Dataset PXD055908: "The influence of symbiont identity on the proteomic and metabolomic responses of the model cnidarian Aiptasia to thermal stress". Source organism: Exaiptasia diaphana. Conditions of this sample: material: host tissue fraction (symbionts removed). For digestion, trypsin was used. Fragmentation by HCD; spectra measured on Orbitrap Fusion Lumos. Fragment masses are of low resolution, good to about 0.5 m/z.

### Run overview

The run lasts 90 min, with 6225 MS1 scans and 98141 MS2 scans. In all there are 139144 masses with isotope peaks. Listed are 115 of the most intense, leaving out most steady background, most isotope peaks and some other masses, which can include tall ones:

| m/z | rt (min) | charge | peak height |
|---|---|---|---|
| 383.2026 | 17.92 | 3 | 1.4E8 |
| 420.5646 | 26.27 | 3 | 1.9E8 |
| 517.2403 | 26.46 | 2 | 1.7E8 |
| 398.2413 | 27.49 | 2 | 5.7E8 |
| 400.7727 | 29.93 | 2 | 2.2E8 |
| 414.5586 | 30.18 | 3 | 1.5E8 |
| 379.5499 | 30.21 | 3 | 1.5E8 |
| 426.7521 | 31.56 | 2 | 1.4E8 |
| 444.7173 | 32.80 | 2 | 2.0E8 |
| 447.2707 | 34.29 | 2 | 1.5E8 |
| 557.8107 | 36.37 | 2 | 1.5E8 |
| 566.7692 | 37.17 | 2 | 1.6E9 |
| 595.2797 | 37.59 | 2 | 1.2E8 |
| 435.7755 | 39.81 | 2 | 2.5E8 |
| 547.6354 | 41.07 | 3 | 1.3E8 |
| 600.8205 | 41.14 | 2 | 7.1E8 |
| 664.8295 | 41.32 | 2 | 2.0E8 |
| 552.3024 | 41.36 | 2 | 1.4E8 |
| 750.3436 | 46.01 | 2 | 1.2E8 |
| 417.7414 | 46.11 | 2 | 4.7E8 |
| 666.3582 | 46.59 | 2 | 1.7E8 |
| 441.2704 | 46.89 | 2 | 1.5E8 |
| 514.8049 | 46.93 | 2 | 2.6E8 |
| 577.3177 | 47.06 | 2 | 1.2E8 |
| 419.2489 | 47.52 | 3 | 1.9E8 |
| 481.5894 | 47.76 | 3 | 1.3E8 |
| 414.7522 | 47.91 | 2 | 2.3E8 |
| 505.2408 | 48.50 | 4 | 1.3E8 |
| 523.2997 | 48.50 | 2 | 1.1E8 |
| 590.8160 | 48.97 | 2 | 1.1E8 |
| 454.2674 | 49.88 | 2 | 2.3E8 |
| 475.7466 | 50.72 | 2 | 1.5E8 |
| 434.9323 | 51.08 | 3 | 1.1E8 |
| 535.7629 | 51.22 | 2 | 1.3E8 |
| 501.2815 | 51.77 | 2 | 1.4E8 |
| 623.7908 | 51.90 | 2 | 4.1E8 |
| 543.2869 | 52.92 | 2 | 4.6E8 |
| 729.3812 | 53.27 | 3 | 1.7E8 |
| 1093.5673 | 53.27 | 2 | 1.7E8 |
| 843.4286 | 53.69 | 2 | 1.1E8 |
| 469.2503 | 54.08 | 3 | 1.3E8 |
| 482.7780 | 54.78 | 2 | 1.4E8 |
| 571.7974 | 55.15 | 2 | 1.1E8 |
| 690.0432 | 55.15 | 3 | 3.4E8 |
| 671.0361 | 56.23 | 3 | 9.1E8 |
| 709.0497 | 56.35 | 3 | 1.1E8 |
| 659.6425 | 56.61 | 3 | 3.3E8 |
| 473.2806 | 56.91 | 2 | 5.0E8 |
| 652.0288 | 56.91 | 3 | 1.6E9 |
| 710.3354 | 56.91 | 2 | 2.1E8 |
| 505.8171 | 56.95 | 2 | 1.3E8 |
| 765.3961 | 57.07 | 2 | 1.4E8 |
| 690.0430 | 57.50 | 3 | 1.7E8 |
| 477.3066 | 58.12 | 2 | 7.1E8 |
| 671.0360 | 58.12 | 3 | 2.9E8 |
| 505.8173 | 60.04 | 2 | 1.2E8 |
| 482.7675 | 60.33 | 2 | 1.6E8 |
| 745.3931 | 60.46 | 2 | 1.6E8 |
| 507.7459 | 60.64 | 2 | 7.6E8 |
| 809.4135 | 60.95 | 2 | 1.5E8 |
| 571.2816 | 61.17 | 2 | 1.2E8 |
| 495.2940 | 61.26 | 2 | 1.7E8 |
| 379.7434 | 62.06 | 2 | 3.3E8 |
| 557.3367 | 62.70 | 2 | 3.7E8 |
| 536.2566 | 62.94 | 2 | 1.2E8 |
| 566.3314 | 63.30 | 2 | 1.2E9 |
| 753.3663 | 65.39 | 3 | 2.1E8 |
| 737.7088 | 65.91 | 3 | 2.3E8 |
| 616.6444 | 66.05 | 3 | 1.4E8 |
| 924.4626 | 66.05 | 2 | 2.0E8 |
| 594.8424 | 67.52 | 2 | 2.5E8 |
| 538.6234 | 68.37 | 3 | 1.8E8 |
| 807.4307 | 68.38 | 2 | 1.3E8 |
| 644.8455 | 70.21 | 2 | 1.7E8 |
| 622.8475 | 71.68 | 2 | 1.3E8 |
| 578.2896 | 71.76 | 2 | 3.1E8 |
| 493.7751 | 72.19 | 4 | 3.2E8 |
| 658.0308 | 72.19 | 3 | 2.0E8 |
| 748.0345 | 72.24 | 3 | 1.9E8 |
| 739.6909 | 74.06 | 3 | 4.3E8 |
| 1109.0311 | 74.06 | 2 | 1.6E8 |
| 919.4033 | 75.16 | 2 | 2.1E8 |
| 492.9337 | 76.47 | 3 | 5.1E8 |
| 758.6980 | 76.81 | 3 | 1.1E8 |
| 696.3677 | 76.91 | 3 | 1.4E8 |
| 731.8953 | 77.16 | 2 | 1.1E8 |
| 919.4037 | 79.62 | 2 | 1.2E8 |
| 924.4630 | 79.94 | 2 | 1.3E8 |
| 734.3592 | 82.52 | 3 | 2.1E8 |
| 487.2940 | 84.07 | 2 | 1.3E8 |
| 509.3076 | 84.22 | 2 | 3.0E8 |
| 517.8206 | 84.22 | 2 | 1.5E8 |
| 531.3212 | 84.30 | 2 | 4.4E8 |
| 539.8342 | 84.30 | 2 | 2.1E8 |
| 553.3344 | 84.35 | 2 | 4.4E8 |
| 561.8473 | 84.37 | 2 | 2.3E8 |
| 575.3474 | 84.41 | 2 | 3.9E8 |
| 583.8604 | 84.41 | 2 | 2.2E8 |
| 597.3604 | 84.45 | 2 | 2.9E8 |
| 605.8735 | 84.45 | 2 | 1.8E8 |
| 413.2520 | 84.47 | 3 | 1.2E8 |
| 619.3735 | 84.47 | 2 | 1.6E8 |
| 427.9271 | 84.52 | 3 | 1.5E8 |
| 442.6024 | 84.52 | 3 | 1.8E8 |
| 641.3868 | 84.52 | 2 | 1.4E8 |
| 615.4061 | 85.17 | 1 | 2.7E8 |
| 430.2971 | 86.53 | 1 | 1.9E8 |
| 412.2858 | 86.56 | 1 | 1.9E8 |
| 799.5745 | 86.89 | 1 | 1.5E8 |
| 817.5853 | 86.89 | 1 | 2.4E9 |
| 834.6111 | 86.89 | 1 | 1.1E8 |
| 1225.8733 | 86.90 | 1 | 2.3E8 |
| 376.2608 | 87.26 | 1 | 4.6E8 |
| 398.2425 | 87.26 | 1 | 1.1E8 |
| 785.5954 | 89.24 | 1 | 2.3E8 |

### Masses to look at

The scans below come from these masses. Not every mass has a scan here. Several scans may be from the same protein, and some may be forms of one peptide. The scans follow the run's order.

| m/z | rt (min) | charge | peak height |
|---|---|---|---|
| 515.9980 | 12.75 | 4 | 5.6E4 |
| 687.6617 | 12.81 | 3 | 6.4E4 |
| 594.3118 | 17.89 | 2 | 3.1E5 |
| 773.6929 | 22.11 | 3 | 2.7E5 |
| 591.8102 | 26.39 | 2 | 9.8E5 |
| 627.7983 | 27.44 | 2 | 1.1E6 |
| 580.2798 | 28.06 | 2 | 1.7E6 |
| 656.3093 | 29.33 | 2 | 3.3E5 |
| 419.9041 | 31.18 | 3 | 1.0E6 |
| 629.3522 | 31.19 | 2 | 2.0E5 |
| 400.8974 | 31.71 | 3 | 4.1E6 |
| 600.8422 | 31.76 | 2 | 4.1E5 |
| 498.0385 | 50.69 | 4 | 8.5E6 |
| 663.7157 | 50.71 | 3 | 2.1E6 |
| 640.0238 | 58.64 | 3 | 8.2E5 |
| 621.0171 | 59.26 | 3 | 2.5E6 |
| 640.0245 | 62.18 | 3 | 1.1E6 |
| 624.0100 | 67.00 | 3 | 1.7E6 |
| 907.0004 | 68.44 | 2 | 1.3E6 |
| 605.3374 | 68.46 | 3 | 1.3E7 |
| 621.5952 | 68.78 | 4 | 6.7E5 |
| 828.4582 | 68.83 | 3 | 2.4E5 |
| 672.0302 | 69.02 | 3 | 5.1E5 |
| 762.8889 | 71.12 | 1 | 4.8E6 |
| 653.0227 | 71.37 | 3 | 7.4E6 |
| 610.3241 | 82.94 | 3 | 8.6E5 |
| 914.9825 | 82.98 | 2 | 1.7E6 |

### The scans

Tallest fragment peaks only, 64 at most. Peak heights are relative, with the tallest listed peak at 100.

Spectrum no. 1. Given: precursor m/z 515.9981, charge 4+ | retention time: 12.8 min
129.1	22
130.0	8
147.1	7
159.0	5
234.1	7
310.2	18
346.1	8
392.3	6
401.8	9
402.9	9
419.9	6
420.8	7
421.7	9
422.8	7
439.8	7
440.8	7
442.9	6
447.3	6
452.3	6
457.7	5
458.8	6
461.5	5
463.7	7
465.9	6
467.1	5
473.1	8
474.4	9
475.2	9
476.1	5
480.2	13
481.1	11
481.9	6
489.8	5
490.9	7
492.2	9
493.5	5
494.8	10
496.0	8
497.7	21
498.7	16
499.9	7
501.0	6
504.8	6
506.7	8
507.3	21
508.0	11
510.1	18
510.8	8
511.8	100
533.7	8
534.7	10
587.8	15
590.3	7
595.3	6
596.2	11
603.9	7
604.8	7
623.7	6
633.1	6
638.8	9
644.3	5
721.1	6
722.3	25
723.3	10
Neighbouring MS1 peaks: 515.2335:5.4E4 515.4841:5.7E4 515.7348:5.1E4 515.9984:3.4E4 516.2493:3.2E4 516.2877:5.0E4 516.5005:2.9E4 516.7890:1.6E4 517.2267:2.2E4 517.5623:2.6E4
Sequence: EEQKEDKPQEEAKEESK
P(correct): 0.99
Runners-up: none
Interpreted peaks: 147.1 -> y1, 234.1 -> y2, 492.2 -> y4, 587.8 -> y10 2+, 644.3 -> b5, 129.1 -> y1-H2O, 475.2 -> y8 2+ or y4-NH3, 511.8 -> precursor-H2O 4+

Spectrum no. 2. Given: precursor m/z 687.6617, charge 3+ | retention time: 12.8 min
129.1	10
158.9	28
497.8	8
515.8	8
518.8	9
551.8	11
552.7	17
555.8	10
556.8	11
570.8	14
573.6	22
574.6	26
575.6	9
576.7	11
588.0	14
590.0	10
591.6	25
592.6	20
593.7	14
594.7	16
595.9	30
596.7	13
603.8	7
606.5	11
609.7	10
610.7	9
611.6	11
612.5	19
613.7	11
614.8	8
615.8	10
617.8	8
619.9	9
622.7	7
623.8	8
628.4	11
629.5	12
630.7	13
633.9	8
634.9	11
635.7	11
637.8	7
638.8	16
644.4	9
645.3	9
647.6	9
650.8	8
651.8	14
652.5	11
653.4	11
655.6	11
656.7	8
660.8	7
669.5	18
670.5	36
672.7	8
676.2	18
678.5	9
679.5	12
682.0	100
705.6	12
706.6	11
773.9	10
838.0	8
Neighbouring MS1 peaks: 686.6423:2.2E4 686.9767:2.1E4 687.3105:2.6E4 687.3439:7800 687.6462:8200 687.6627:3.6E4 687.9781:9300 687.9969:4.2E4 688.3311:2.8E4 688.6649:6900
Sequence: EEQKEDKPQEEAKEESK
P(correct): 0.90
Runners-up: none
Interpreted peaks: 588.0 -> y10 2+, 651.8 -> y11 2+, 773.9 -> y13 2+, 838.0 -> y14 2+, 644.4 -> b5, 556.8 -> b9 2+, 129.1 -> y1-H2O, 682.0 -> precursor-H2O 3+

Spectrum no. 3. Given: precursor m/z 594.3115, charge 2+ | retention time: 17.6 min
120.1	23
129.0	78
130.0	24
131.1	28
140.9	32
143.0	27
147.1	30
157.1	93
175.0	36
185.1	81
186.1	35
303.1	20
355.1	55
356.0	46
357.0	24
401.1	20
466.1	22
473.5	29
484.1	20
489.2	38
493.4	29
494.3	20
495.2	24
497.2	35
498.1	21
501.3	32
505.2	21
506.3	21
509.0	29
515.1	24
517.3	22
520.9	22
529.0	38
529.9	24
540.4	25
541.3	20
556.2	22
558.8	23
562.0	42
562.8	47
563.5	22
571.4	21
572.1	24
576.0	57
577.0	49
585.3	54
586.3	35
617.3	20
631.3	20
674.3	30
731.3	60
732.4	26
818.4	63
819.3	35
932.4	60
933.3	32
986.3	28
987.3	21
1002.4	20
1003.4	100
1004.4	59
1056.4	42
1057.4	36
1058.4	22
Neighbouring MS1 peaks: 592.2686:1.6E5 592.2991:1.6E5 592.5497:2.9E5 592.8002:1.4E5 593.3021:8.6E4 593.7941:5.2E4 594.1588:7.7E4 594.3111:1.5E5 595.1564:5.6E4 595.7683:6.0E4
Sequence: AIANSGGQSVQR
P(correct): 0.99
Runners-up: none
Interpreted peaks: 175.0 -> y1, 303.1 -> y2, 489.2 -> y4, 617.3 -> y5, 674.3 -> y6, 731.3 -> y7, 818.4 -> y8, 932.4 -> y9, 1003.4 -> y10, 558.8 -> y11 2+, 185.1 -> b2, 157.1 -> a2 or y1-H2O, 585.3 -> precursor-H2O 2+, 732.4 -> y7 isotope, 819.3 -> y8 isotope, 933.3 -> y9 isotope, 1004.4 -> y10 isotope

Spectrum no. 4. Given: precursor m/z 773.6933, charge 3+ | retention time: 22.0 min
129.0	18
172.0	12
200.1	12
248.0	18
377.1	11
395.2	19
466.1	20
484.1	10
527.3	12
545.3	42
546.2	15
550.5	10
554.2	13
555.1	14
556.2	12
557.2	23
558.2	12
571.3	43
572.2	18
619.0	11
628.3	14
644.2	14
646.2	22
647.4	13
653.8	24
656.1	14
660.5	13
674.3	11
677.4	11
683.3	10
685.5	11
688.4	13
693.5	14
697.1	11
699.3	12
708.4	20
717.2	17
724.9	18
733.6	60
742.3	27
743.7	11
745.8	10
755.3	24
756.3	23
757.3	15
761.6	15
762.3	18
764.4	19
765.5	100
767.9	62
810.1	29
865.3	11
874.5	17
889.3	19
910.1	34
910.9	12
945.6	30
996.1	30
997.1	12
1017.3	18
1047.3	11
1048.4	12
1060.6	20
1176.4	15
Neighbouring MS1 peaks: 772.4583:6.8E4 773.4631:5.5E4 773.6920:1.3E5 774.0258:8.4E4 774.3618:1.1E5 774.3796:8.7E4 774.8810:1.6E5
Sequence: QAETAAEGEQKESNEATPAETK
P(correct): 0.99
Runners-up: none
Interpreted peaks: 248.0 -> y2, 377.1 -> y3, 545.3 -> y5, 646.2 -> y6, 1047.3 -> y10, 1176.4 -> y11, 810.1 -> y15 2+, 874.5 -> y16 2+, 910.1 -> y17 2+, 945.6 -> y18 2+, 996.1 -> y19 2+, 1060.6 -> y20 2+, 200.1 -> b2, 129.0 -> y1-H2O, 527.3 -> y5-H2O, 699.3 -> y7-H2O, 484.1 -> b5-NH3, 554.2 -> b6-H2O, 683.3 -> b7-H2O, 717.2 -> y7 or y13 2+, 767.9 -> precursor-H2O 3+, 546.2 -> y5 isotope

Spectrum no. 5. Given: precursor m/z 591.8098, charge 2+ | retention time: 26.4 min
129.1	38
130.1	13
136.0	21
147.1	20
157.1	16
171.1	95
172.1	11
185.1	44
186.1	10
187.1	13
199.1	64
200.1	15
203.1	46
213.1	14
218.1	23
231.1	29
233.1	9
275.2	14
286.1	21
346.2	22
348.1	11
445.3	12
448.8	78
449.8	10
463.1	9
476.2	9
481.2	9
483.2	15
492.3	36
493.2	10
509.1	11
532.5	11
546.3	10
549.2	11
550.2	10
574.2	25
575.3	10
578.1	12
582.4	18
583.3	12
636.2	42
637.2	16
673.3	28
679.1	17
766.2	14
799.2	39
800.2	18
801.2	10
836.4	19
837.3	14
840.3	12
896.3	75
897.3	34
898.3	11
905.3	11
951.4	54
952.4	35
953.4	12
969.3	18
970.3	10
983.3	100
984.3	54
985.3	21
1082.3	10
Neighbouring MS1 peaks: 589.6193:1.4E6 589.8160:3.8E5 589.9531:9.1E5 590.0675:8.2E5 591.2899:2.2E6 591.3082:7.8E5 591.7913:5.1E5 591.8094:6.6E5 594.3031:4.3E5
Sequence: TEDYVEAVKK isolated at M+1
P(correct): 0.99
Runners-up: none
Interpreted peaks: 147.1 -> y1, 275.2 -> y2, 445.3 -> y4, 574.2 -> y5, 673.3 -> y6, 836.4 -> y7, 951.4 -> y8, 476.2 -> y8 2+, 231.1 -> b2, 346.2 -> b3, 509.1 -> b4, 129.1 -> y1-H2O, 203.1 -> a2, 582.4 -> precursor-H2O 2+, 136.0 -> imm. Y, 575.3 -> y5 isotope, 952.4 -> y8 isotope

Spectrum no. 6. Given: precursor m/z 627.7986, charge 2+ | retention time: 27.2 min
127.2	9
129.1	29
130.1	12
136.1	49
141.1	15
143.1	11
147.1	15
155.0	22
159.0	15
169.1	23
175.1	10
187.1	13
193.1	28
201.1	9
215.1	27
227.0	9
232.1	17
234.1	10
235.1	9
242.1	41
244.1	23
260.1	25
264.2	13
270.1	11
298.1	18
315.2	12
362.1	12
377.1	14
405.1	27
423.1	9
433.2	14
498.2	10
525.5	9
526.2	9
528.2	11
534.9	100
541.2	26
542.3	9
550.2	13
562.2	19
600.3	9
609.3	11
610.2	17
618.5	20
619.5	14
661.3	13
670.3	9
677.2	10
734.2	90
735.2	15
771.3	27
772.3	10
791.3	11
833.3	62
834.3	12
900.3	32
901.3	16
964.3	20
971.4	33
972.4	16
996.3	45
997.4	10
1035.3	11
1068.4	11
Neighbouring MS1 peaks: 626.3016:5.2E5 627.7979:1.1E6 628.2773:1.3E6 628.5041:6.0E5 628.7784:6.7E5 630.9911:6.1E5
Sequence: DAPAETEPEAPK
P(correct): 0.99
Runners-up: none
Interpreted peaks: 147.1 -> y1, 244.1 -> y2, 315.2 -> y3, 541.2 -> y5, 670.3 -> y6, 771.3 -> y7, 900.3 -> y8, 971.4 -> y9, 1068.4 -> y10, 534.9 -> y10 2+, 187.1 -> b2, 227.0 -> y2-NH3, 298.1 -> y3-NH3, 169.1 -> b2-H2O, 159.0 -> a2, 542.3 -> y5 isotope, 772.3 -> y7 isotope, 901.3 -> y8 isotope, 972.4 -> y9 isotope

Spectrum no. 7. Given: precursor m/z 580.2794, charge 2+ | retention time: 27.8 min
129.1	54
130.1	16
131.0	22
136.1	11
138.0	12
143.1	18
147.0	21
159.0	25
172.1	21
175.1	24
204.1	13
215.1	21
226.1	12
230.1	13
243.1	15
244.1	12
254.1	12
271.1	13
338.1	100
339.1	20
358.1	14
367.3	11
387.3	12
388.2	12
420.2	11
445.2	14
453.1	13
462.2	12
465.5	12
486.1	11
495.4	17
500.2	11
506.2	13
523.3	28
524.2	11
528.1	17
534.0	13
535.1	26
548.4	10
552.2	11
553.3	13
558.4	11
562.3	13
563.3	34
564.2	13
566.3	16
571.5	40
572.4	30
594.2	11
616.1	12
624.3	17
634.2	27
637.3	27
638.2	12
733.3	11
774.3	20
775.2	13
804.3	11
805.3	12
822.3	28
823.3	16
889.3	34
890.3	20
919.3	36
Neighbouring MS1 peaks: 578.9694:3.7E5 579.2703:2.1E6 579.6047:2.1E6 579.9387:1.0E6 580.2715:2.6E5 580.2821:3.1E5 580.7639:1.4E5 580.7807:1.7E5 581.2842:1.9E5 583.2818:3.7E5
Sequence: NGVDHAIDYR
P(correct): 0.99
Runners-up: none
Interpreted peaks: 175.1 -> y1, 338.1 -> y2, 453.1 -> y3, 566.3 -> y4, 637.3 -> y5, 774.3 -> y6, 889.3 -> y7, 445.2 -> y7 2+, 172.1 -> b2, 271.1 -> b3, 594.2 -> b6, 822.3 -> b8, 254.1 -> b3-NH3, 506.2 -> b5-NH3, 804.3 -> b8-H2O, 805.3 -> b8-NH3, 243.1 -> a3, 358.1 -> a4, 523.3 -> b5 or y9 2+, 571.5 -> precursor-H2O 2+, 136.1 -> imm. Y, 638.2 -> y5 isotope, 775.2 -> y6 isotope, 823.3 -> b8 isotope, 890.3 -> y7 isotope

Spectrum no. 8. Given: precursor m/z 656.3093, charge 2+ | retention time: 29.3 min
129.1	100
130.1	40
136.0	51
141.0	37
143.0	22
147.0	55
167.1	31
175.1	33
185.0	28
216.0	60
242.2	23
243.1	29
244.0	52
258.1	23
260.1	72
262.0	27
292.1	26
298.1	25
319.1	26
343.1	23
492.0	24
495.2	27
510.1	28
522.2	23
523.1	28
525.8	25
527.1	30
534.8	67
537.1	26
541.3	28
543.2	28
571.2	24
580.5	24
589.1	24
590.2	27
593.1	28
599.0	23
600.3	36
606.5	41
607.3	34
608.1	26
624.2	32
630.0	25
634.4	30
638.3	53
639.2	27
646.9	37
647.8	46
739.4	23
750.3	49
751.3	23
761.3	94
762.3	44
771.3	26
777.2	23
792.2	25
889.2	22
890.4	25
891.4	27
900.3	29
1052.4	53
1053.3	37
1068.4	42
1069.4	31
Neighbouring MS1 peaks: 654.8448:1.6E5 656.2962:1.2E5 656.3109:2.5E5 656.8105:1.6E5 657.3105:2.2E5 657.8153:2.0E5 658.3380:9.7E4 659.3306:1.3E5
Sequence: [Carbamidomethyl]-DAPAETEPEAPK
P(correct): 0.40
Runners-up: D[Carbamidomethyl]APAETEPEAPK (prob. 0.25)
These differ only in where the modification sits.
Interpreted peaks under the best match: 147.0 -> y1, 541.3 -> y5, 771.3 -> y7, 900.3 -> y8, 534.8 -> y10 2+, 129.1 -> y1-H2O, 298.1 -> y3-NH3, 523.1 -> b5-H2O, 624.2 -> b6-H2O, 216.0 -> a2, 244.0 -> b2 or y2, 1068.4 -> y10 or b10, 646.9 -> precursor-H2O 2+

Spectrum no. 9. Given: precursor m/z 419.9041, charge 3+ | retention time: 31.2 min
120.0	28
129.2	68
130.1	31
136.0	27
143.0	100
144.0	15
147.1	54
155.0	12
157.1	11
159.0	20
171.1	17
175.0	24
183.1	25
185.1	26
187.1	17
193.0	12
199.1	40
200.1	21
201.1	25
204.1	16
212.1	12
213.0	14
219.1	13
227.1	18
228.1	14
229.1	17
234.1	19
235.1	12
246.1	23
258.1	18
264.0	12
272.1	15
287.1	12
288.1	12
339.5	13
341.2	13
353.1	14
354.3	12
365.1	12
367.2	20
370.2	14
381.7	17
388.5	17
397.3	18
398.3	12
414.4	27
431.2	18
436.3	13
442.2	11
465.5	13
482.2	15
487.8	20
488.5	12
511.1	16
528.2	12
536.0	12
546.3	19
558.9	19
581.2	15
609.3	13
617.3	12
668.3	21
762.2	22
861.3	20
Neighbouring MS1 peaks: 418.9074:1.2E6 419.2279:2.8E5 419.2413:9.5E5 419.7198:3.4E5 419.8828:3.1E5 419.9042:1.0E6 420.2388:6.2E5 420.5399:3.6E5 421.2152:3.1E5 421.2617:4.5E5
Sequence: AVILVGH[Carbamidomethyl]GGYSK
P(correct): 0.85
Runners-up: none
Interpreted peaks: 147.1 -> y1, 234.1 -> y2, 511.1 -> y5, 353.1 -> y6 2+, 762.2 -> y7, 381.7 -> y7 2+, 487.8 -> y9 2+, 171.1 -> b2, 129.2 -> y1-H2O, 143.0 -> a2, 199.1 -> y3 2+ or b4 2+, 397.3 -> b4 or y3, 431.2 -> y8 2+ or b9 2+, 861.3 -> y8 or b9, 136.0 -> imm. Y

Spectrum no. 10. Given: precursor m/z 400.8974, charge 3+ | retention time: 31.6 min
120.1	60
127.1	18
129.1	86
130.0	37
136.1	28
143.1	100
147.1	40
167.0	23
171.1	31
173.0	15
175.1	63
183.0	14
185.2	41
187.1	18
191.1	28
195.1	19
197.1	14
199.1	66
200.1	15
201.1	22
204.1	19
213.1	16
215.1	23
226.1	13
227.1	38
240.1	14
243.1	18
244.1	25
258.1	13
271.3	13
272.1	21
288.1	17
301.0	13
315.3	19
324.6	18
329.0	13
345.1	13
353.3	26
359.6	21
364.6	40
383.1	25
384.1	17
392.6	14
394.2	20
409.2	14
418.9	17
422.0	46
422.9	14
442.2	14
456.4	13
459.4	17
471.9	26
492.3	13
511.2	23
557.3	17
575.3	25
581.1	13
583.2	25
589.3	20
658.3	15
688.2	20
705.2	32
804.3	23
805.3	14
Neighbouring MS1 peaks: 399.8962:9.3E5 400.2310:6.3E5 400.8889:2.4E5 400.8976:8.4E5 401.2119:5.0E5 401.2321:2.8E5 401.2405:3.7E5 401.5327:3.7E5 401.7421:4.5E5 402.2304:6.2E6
Relative to scan 9, the neutral mass is about 57.02 Da lighter. The peaks in common include scan 9's b2, y1 and y5. Moved by the same mass, divided by the ion's charge: scan 9's y6 2+ to 324.6, y7 to 705.2, y7 2+ to 353.3, y9 2+ to 459.4.
Sequence: AVILVGHGGYSK
P(correct): 0.99
Runners-up: none
Interpreted peaks: 147.1 -> y1, 511.2 -> y5, 324.6 -> y6 2+, 705.2 -> y7, 353.3 -> y7 2+, 804.3 -> y8, 459.4 -> y9 2+, 171.1 -> b2, 129.1 -> y1-H2O, 143.1 -> a2, 199.1 -> y3 2+ or b4 2+, 136.1 -> imm. Y, 805.3 -> y8 isotope

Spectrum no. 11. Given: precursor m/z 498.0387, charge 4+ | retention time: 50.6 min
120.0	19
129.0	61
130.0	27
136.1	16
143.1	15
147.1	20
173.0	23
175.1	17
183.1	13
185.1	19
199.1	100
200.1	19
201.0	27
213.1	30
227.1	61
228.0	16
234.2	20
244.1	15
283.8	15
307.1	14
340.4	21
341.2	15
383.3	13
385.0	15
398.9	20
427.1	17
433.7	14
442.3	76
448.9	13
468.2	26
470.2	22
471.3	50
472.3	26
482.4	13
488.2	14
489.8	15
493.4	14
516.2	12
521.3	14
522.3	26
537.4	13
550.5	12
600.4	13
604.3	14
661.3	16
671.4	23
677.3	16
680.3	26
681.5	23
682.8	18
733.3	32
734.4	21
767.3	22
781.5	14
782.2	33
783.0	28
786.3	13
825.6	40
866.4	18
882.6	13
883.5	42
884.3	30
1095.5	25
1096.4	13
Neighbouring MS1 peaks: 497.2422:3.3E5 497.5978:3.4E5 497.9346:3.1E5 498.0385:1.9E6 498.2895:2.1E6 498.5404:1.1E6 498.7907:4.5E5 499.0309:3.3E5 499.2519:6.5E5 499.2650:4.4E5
Sequence: ILLSPLKEPDPDAEPVKK
P(correct): 0.99
Runners-up: none
Interpreted peaks: 147.1 -> y1, 471.3 -> y4, 600.4 -> y5, 671.4 -> y6, 786.3 -> y7, 883.5 -> y8, 442.3 -> y8 2+, 1095.5 -> y10, 677.3 -> y12 2+, 733.3 -> y13 2+, 782.2 -> y14 2+, 825.6 -> y15 2+, 227.1 -> b2, 383.3 -> b7 2+, 199.1 -> a2, 884.3 -> y8 isotope, 1096.4 -> y10 isotope

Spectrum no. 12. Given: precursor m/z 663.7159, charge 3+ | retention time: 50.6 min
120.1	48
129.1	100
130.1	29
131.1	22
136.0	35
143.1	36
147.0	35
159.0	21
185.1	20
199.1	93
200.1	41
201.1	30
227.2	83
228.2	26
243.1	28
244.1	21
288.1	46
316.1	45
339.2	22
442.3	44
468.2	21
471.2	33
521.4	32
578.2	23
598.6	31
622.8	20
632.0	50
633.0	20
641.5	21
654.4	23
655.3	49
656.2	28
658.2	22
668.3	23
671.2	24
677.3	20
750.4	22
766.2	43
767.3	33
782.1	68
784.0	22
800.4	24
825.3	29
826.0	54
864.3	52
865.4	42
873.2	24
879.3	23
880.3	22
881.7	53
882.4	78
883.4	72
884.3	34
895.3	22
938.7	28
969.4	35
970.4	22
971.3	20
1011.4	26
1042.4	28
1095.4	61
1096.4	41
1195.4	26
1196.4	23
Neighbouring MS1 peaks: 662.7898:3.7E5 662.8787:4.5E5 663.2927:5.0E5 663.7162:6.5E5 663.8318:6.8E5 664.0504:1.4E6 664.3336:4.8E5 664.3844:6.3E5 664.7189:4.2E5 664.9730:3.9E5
Same neutral mass as scan 11, in a different charge state and at about the same time. Recurring here: scan 11's y1, y4, y6, y8 2+, y10, y12 2+, y14 2+ and y15 2+.
Sequence: ILLSPLKEPDPDAEPVKK
P(correct): 0.99
Runners-up: none
Interpreted peaks: 147.0 -> y1, 471.2 -> y4, 671.2 -> y6, 442.3 -> y8 2+, 1095.4 -> y10, 677.3 -> y12 2+, 782.1 -> y14 2+, 825.3 -> y15 2+, 882.4 -> y16 2+, 938.7 -> y17 2+, 227.2 -> b2, 654.4 -> y6-NH3, 199.1 -> a2, 1096.4 -> y10 isotope

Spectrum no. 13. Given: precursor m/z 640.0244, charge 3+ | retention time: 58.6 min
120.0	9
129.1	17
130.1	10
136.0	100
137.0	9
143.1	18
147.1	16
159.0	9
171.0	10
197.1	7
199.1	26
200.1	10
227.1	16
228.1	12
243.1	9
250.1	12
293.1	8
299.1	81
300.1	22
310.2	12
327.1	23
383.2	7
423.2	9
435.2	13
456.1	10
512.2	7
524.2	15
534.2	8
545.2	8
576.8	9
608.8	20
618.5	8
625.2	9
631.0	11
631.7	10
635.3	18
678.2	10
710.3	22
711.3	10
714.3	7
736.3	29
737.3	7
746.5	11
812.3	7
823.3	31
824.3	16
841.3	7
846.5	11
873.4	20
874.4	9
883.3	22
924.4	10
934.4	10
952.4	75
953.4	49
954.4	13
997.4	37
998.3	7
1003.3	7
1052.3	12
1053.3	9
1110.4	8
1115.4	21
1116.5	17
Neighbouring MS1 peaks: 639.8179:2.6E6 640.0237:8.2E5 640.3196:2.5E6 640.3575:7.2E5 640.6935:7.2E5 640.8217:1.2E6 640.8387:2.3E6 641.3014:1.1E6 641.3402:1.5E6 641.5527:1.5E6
Sequence: unknown

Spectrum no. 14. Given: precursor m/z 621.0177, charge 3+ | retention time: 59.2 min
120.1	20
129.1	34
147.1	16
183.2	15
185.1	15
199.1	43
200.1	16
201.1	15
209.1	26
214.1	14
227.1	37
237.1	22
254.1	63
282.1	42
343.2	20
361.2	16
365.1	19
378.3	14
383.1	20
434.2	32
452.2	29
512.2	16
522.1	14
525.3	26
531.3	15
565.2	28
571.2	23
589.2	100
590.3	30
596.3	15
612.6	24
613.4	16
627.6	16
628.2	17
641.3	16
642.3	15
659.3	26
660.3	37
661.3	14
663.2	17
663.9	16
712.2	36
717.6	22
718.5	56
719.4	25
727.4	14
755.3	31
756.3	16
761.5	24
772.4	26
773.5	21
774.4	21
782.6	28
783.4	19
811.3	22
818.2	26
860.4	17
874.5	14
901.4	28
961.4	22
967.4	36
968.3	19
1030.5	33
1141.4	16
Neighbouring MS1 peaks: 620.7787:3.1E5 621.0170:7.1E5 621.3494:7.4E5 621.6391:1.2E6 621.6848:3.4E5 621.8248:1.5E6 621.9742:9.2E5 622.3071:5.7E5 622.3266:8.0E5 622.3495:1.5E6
Compared with scan 11, this peptide measures about 128.09 Da lighter. Recurring here: that scan's b2, b7 2+ and y1. Shifted by that mass, divided by the ion's charge: scan 11's y4 to 343.2 (y3 here), y8 to 755.3 (y7 here), y8 2+ to 378.3 (y7 2+ here), y10 to 967.4 (y9 here), y15 2+ to 761.5 (y14 2+ here).
Sequence: ILLSPLKEPDPDAEPVK
P(correct): 0.99
Runners-up: none
Interpreted peaks: 147.1 -> y1, 343.2 -> y3, 755.3 -> y7, 378.3 -> y7 2+, 967.4 -> y9, 761.5 -> y14 2+, 818.2 -> y15 2+, 874.5 -> y16 2+, 227.1 -> b2, 383.1 -> b7 2+, 660.3 -> b12 2+, 129.1 -> y1-H2O, 525.3 -> y5-H2O, 641.3 -> y6-NH3, 209.1 -> b2-H2O, 199.1 -> a2, 756.3 -> y7 isotope, 968.3 -> y9 isotope

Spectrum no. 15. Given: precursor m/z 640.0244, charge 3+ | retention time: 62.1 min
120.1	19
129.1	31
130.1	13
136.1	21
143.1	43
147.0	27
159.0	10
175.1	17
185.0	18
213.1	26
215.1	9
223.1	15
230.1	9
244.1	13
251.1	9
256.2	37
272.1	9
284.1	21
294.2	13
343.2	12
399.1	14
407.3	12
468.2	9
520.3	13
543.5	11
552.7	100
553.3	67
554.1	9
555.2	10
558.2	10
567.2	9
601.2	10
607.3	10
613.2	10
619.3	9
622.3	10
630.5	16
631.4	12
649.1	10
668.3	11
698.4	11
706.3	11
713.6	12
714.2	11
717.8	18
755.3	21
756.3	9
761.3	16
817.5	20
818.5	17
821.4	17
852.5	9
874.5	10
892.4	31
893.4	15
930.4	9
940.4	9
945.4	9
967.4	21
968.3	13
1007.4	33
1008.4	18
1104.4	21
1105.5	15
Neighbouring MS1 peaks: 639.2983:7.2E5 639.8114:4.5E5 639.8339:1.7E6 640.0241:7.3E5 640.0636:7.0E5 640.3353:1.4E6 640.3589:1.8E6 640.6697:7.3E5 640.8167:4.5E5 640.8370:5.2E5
Against scan 14, the neutral mass is about 57.02 Da heavier. Recurring here: that scan's y1, y3, y7, y9, y14 2+ and y16 2+. Shifted by that mass: scan 14's b2 to 284.1.
Sequence: [Carbamidomethyl]-ILLSPLKEPDPDAEPVK
P(correct): 0.85
Runners-up: none
Interpreted peaks: 147.0 -> y1, 343.2 -> y3, 272.1 -> y5 2+, 755.3 -> y7, 967.4 -> y9, 613.2 -> y11 2+, 717.8 -> y13 2+, 761.3 -> y14 2+, 874.5 -> y16 2+, 284.1 -> b2, 129.1 -> y1-H2O, 143.1 -> a1, 256.2 -> a2, 553.3 -> a5, 756.3 -> y7 isotope, 968.3 -> y9 isotope

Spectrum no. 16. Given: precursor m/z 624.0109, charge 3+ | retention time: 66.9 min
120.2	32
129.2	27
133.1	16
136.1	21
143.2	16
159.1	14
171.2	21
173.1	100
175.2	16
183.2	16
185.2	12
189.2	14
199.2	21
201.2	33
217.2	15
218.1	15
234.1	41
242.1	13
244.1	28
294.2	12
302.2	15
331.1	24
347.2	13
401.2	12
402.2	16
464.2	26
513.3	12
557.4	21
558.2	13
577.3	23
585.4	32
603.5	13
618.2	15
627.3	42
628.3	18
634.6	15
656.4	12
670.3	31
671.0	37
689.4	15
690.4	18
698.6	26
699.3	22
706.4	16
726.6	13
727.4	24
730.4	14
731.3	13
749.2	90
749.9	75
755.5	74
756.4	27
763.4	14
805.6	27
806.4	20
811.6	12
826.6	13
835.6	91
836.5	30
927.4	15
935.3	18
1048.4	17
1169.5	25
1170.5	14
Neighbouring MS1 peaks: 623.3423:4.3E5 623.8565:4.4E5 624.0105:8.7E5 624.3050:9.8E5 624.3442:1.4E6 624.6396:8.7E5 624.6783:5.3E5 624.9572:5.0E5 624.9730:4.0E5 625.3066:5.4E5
Sequence: TVC[Carbamidomethyl]GLAVE[Carbamidomethyl]DIKPELLR
P(correct): 0.35
Runners-up: TVC[Carbamidomethyl]GLAVED[Carbamidomethyl]IKPELLR (prob. 0.30); TVC[Carbamidomethyl]GLAVEDIK[Carbamidomethyl]PELLR (prob. 0.05)
These differ only in where the modification sits.
Interpreted peaks under the best match: 175.2 -> y1, 401.2 -> y3, 627.3 -> y5, 1169.5 -> y9, 585.4 -> y9 2+, 670.3 -> y11 2+, 835.6 -> y14 2+, 201.2 -> b2, 671.0 -> b12 2+, 183.2 -> b2-H2O, 173.1 -> a2, 513.3 -> b5-H2O or y4-NH3, 755.5 -> y6 or y13 2+, 618.2 -> precursor-H2O 3+, 628.3 -> y5 isotope, 1170.5 -> y9 isotope

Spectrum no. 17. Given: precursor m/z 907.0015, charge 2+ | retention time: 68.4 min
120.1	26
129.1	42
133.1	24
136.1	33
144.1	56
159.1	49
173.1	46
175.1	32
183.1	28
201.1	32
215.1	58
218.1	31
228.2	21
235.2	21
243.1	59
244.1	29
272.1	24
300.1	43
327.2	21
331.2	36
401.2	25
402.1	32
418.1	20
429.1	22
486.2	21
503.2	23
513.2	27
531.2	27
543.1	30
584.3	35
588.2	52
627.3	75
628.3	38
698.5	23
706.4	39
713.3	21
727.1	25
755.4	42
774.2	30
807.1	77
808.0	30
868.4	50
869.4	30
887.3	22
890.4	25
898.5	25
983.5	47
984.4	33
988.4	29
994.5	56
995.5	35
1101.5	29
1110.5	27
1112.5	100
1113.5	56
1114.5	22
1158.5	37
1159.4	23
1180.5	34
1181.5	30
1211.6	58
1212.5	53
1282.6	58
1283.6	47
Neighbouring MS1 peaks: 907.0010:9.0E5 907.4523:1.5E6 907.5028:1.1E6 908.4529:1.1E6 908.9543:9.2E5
Sequence: TVC[Carbamidomethyl]GLAVEDIKPELLR
P(correct): 0.99
Runners-up: none
Interpreted peaks: 175.1 -> y1, 401.2 -> y3, 627.3 -> y5, 755.4 -> y6, 868.4 -> y7, 983.5 -> y8, 1112.5 -> y9, 1211.6 -> y10, 1282.6 -> y11, 698.5 -> y12 2+, 727.1 -> y13 2+, 807.1 -> y14 2+, 201.1 -> b2, 418.1 -> b4, 531.2 -> b5, 183.1 -> b2-H2O, 584.3 -> b6-H2O, 173.1 -> a2, 503.2 -> a5, 513.2 -> y4-NH3 or b5-H2O, 628.3 -> y5 isotope, 869.4 -> y7 isotope, 984.4 -> y8 isotope, 1113.5 -> y9 isotope, 1212.5 -> y10 isotope

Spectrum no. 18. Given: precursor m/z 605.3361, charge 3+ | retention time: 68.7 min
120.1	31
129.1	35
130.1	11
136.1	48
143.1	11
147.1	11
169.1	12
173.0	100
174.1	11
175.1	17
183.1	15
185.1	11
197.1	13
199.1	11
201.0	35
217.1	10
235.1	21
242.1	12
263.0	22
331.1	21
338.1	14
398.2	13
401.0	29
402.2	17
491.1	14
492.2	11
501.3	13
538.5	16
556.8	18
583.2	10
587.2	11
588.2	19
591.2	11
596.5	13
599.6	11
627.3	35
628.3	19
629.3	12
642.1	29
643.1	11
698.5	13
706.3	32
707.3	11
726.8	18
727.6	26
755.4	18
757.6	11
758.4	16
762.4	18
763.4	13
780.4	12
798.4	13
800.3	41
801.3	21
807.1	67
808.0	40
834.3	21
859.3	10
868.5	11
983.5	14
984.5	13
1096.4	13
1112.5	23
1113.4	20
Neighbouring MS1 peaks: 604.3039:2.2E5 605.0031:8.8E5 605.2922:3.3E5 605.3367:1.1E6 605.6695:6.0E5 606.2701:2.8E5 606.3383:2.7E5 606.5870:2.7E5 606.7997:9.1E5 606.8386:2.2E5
Sequence: TVC[Carbamidomethyl]GLAVEDIKPELLR isolated at M+1
P(correct): 0.99
Runners-up: none
Interpreted peaks: 175.1 -> y1, 627.3 -> y5, 755.4 -> y6, 868.5 -> y7, 983.5 -> y8, 1112.5 -> y9, 556.8 -> y9 2+, 698.5 -> y12 2+, 726.8 -> y13 2+, 807.1 -> y14 2+, 538.5 -> y14 3+, 201.0 -> b2, 173.0 -> a2, 642.1 -> y11 2+ or b12 2+, 1113.4 -> y9 isotope

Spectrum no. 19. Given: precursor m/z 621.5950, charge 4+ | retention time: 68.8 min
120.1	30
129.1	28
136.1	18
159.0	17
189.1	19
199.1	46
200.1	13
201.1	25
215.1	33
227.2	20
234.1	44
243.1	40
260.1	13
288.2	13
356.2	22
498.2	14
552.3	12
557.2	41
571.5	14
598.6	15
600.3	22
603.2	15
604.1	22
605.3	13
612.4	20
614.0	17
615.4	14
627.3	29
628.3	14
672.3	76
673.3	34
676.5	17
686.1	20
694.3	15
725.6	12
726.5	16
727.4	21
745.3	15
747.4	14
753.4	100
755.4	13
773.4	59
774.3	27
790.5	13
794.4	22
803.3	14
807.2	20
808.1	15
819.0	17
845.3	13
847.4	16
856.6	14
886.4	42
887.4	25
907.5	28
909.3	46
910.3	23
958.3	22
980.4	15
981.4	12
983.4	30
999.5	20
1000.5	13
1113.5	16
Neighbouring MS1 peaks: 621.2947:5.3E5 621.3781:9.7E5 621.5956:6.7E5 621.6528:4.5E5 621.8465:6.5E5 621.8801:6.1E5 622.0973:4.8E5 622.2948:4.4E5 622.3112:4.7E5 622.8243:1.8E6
Against scan 17, this peptide measures about 670.36 Da heavier. Recurring here: that scan's y5, y6, y8 and y14 2+.
Sequence: LISDNKTVC[Carbamidomethyl]GLAVEDIKPELLR
P(correct): 0.99
Runners-up: none
Interpreted peaks: 288.2 -> y2, 201.1 -> y3 2+, 627.3 -> y5, 755.4 -> y6, 983.4 -> y8, 557.2 -> y9 2+, 807.2 -> y14 2+, 753.4 -> y20 3+, 227.2 -> b2, 215.1 -> b4 2+, 199.1 -> a2, 628.3 -> y5 isotope

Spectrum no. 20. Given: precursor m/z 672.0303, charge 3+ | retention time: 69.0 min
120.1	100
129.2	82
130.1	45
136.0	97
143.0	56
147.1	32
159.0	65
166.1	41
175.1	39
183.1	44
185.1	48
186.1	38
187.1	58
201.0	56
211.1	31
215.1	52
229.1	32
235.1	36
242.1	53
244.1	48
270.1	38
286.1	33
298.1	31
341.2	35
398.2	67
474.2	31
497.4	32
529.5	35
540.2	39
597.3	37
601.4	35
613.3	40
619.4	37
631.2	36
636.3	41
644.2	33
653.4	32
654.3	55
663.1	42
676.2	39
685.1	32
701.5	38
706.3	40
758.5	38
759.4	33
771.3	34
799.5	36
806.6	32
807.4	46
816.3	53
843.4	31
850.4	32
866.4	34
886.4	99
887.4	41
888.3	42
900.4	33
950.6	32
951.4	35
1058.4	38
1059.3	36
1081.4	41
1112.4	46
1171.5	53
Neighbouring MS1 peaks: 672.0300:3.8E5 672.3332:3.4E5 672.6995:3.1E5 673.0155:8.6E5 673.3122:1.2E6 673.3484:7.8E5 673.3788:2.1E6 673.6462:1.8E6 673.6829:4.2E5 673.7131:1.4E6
Sequence: ITDSVDLVLD[Carbamidomethyl]PLGGADTKK
P(correct): 0.75
Runners-up: none
Interpreted peaks: 147.1 -> y1, 619.4 -> y6, 676.2 -> y7, 886.4 -> y9, 1058.4 -> y10, 1171.5 -> y11, 799.5 -> y15 2+, 900.4 -> y17 2+, 951.4 -> y18 2+, 215.1 -> b2, 631.2 -> b6, 613.3 -> b11 2+, 187.1 -> a2, 843.4 -> b8 or y16 2+, 887.4 -> y9 isotope

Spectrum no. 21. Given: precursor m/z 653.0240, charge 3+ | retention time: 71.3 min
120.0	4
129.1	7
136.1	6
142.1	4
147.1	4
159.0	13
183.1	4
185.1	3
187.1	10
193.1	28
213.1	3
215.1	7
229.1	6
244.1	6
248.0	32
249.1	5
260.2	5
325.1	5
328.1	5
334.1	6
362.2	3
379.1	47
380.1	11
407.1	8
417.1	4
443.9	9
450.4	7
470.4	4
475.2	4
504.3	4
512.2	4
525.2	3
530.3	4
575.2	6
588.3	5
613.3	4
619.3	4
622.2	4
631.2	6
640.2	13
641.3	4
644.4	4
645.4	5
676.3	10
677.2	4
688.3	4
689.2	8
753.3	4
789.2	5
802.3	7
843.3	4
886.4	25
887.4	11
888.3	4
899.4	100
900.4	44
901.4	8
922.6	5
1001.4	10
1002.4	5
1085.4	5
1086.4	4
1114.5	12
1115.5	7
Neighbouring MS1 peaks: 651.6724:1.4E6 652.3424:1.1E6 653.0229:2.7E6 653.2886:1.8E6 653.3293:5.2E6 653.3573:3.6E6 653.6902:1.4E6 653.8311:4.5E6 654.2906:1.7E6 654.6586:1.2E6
Sequence: ITDSVDLVLDPLGGADTKK
P(correct): 0.99
Runners-up: none
Interpreted peaks: 147.1 -> y1, 619.3 -> y6, 676.3 -> y7, 886.4 -> y9, 443.9 -> y9 2+, 1001.4 -> y10, 1114.5 -> y11, 922.6 -> y18 2+, 215.1 -> b2, 417.1 -> b4, 631.2 -> b6, 843.3 -> b8, 689.2 -> b14-H2O 2+, 187.1 -> a2, 677.2 -> y7 isotope, 887.4 -> y9 isotope, 1002.4 -> y10 isotope, 1115.5 -> y11 isotope

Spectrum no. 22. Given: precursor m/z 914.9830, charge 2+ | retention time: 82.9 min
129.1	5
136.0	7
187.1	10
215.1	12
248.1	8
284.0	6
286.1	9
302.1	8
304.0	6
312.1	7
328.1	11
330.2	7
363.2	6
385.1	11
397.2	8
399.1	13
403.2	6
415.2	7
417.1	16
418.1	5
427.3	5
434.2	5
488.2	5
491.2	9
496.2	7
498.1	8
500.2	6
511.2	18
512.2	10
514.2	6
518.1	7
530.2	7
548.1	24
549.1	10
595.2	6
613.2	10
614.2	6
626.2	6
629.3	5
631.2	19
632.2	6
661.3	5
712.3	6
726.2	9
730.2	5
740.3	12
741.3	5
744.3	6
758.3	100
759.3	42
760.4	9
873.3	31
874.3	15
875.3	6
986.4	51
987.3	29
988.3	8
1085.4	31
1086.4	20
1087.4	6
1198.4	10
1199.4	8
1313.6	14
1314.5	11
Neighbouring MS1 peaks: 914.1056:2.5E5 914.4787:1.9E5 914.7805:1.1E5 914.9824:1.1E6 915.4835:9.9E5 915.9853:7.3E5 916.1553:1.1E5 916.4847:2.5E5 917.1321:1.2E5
Compared with scan 21, the neutral mass is about 128.10 Da lighter. Recurring here: scan 21's b2, b4 and b6. Moved by the same mass: that scan's y6 to 491.2 (y5 here), y7 to 548.1 (y6 here), y9 to 758.3 (y8 here), y10 to 873.3 (y9 here), y11 to 986.4 (y10 here).
Sequence: ITDSVDLVLDPLGGADTK
P(correct): 0.99
Runners-up: none
Interpreted peaks: 248.1 -> y2, 363.2 -> y3, 434.2 -> y4, 491.2 -> y5, 548.1 -> y6, 661.3 -> y7, 758.3 -> y8, 873.3 -> y9, 986.4 -> y10, 1085.4 -> y11, 1198.4 -> y12, 1313.6 -> y13, 215.1 -> b2, 330.2 -> b3, 417.1 -> b4, 631.2 -> b6, 744.3 -> b7, 129.1 -> y1-H2O, 530.2 -> y6-H2O, 740.3 -> y8-H2O, 312.1 -> b3-H2O, 399.1 -> b4-H2O, 498.1 -> b5-H2O, 613.2 -> b6-H2O, 726.2 -> b7-H2O, 187.1 -> a2, 302.1 -> a3, 488.2 -> a5, 418.1 -> b4 isotope, 549.1 -> y6 isotope, 632.2 -> b6 isotope, 759.3 -> y8 isotope, 874.3 -> y9 isotope, 987.3 -> y10 isotope, 1086.4 -> y11 isotope, 1199.4 -> y12 isotope, 1314.5 -> y13 isotope

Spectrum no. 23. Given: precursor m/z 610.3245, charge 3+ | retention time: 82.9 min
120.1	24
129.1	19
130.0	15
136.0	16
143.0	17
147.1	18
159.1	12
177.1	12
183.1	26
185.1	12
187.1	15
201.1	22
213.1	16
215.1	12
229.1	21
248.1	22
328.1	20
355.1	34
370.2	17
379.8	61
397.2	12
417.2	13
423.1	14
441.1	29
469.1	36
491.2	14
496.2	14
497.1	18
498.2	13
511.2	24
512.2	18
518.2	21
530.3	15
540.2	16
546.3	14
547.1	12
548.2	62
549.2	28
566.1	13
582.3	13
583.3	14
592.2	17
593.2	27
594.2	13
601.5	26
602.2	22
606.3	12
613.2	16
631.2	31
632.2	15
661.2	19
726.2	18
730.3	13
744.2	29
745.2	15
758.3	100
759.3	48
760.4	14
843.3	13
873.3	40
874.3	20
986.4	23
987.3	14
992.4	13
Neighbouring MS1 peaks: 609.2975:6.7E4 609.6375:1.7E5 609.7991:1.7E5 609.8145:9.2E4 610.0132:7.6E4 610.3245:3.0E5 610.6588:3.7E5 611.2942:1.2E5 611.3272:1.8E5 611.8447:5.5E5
Same neutral mass as scan 22, at another charge and at about the same time. The peaks in common include that scan's b7, y2, y5, y6, y7, y8, y9 and y10.
Sequence: ITDSVDLVLDPLGGADTK
P(correct): 0.99
Runners-up: none
Interpreted peaks: 147.1 -> y1, 248.1 -> y2, 491.2 -> y5, 548.2 -> y6, 661.2 -> y7, 758.3 -> y8, 379.8 -> y8 2+, 873.3 -> y9, 986.4 -> y10, 215.1 -> b2, 631.2 -> b6, 744.2 -> b7, 843.3 -> b8, 613.2 -> b6-H2O, 726.2 -> b7-H2O, 187.1 -> a2, 549.2 -> y6 isotope, 632.2 -> b6 isotope, 745.2 -> b7 isotope, 759.3 -> y8 isotope, 874.3 -> y9 isotope, 987.3 -> y10 isotope

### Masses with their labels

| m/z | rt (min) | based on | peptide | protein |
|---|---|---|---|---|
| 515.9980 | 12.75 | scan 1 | EEQKEDKPQEEAKEESK | Enoyl reductase (ER) domain-containing protein (A0A913XHW3) |
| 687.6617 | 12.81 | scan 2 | EEQKEDKPQEEAKEESK | Enoyl reductase (ER) domain-containing protein (A0A913XHW3) |
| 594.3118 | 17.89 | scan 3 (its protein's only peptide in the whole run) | AIANSGGQSVQR | PH domain-containing protein (A0A913Y3X7) (rests on one peptide) |
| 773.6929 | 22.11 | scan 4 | QAETAAEGEQKESNEATPAETK | Enoyl reductase (ER) domain-containing protein (A0A913XHW3) |
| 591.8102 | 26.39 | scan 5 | TEDYVEAVKK isolated at M+1 | Enoyl reductase (ER) domain-containing protein (A0A913XHW3) |
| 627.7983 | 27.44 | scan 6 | DAPAETEPEAPK | Enoyl reductase (ER) domain-containing protein (A0A913XHW3) |
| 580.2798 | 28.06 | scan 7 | NGVDHAIDYR | Enoyl reductase (ER) domain-containing protein (A0A913XHW3) |
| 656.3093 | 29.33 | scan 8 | [Carbamidomethyl]-DAPAETEPEAPK (only a guess) | Enoyl reductase (ER) domain-containing protein (A0A913XHW3), if the peptide is right |
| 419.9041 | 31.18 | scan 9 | AVILVGH[Carbamidomethyl]GGYSK | Enoyl reductase (ER) domain-containing protein (A0A913XHW3) |
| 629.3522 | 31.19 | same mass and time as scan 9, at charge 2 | AVILVGH[Carbamidomethyl]GGYSK | Enoyl reductase (ER) domain-containing protein (A0A913XHW3) |
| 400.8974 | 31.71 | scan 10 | AVILVGHGGYSK | Enoyl reductase (ER) domain-containing protein (A0A913XHW3) |
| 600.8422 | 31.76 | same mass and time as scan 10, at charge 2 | AVILVGHGGYSK | Enoyl reductase (ER) domain-containing protein (A0A913XHW3) |
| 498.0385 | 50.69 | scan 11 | ILLSPLKEPDPDAEPVKK | Enoyl reductase (ER) domain-containing protein (A0A913XHW3) |
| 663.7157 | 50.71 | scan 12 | ILLSPLKEPDPDAEPVKK | Enoyl reductase (ER) domain-containing protein (A0A913XHW3) |
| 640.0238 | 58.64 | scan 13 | not assigned | - |
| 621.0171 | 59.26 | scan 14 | ILLSPLKEPDPDAEPVK | Enoyl reductase (ER) domain-containing protein (A0A913XHW3) |
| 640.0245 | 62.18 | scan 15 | [Carbamidomethyl]-ILLSPLKEPDPDAEPVK | Enoyl reductase (ER) domain-containing protein (A0A913XHW3) |
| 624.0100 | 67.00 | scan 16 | TVC[Carbamidomethyl]GLAVE[Carbamidomethyl]DIKPELLR (only a guess) | Enoyl reductase (ER) domain-containing protein (A0A913XHW3), if the peptide is right |
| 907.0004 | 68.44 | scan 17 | TVC[Carbamidomethyl]GLAVEDIKPELLR | Enoyl reductase (ER) domain-containing protein (A0A913XHW3) |
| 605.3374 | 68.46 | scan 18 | TVC[Carbamidomethyl]GLAVEDIKPELLR isolated at M+1 | Enoyl reductase (ER) domain-containing protein (A0A913XHW3) |
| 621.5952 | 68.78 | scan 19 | LISDNKTVC[Carbamidomethyl]GLAVEDIKPELLR | Enoyl reductase (ER) domain-containing protein (A0A913XHW3) |
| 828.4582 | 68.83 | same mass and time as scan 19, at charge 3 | LISDNKTVC[Carbamidomethyl]GLAVEDIKPELLR | Enoyl reductase (ER) domain-containing protein (A0A913XHW3) |
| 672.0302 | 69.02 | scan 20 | ITDSVDLVLD[Carbamidomethyl]PLGGADTKK (uncertain) | Enoyl reductase (ER) domain-containing protein (A0A913XHW3), if the peptide is right |
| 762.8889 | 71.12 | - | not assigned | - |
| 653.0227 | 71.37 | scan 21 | ITDSVDLVLDPLGGADTKK | Enoyl reductase (ER) domain-containing protein (A0A913XHW3) |
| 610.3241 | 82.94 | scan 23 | ITDSVDLVLDPLGGADTK | Enoyl reductase (ER) domain-containing protein (A0A913XHW3) |
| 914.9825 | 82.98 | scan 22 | ITDSVDLVLDPLGGADTK | Enoyl reductase (ER) domain-containing protein (A0A913XHW3) |

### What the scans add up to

- Scans 1, 2, 4, 5, 6, 7, 9, 10, 11, 12, 14, 15, 17, 18, 19, 21, 22 and 23: 12 peptides of Enoyl reductase (ER) domain-containing protein (A0A913XHW3). These scans cover residues 10-21, 43-54, 224-262, 306-327, 371-388 and 426-464 of its 628 residues. Scans 8, 16 and 20 may belong here too.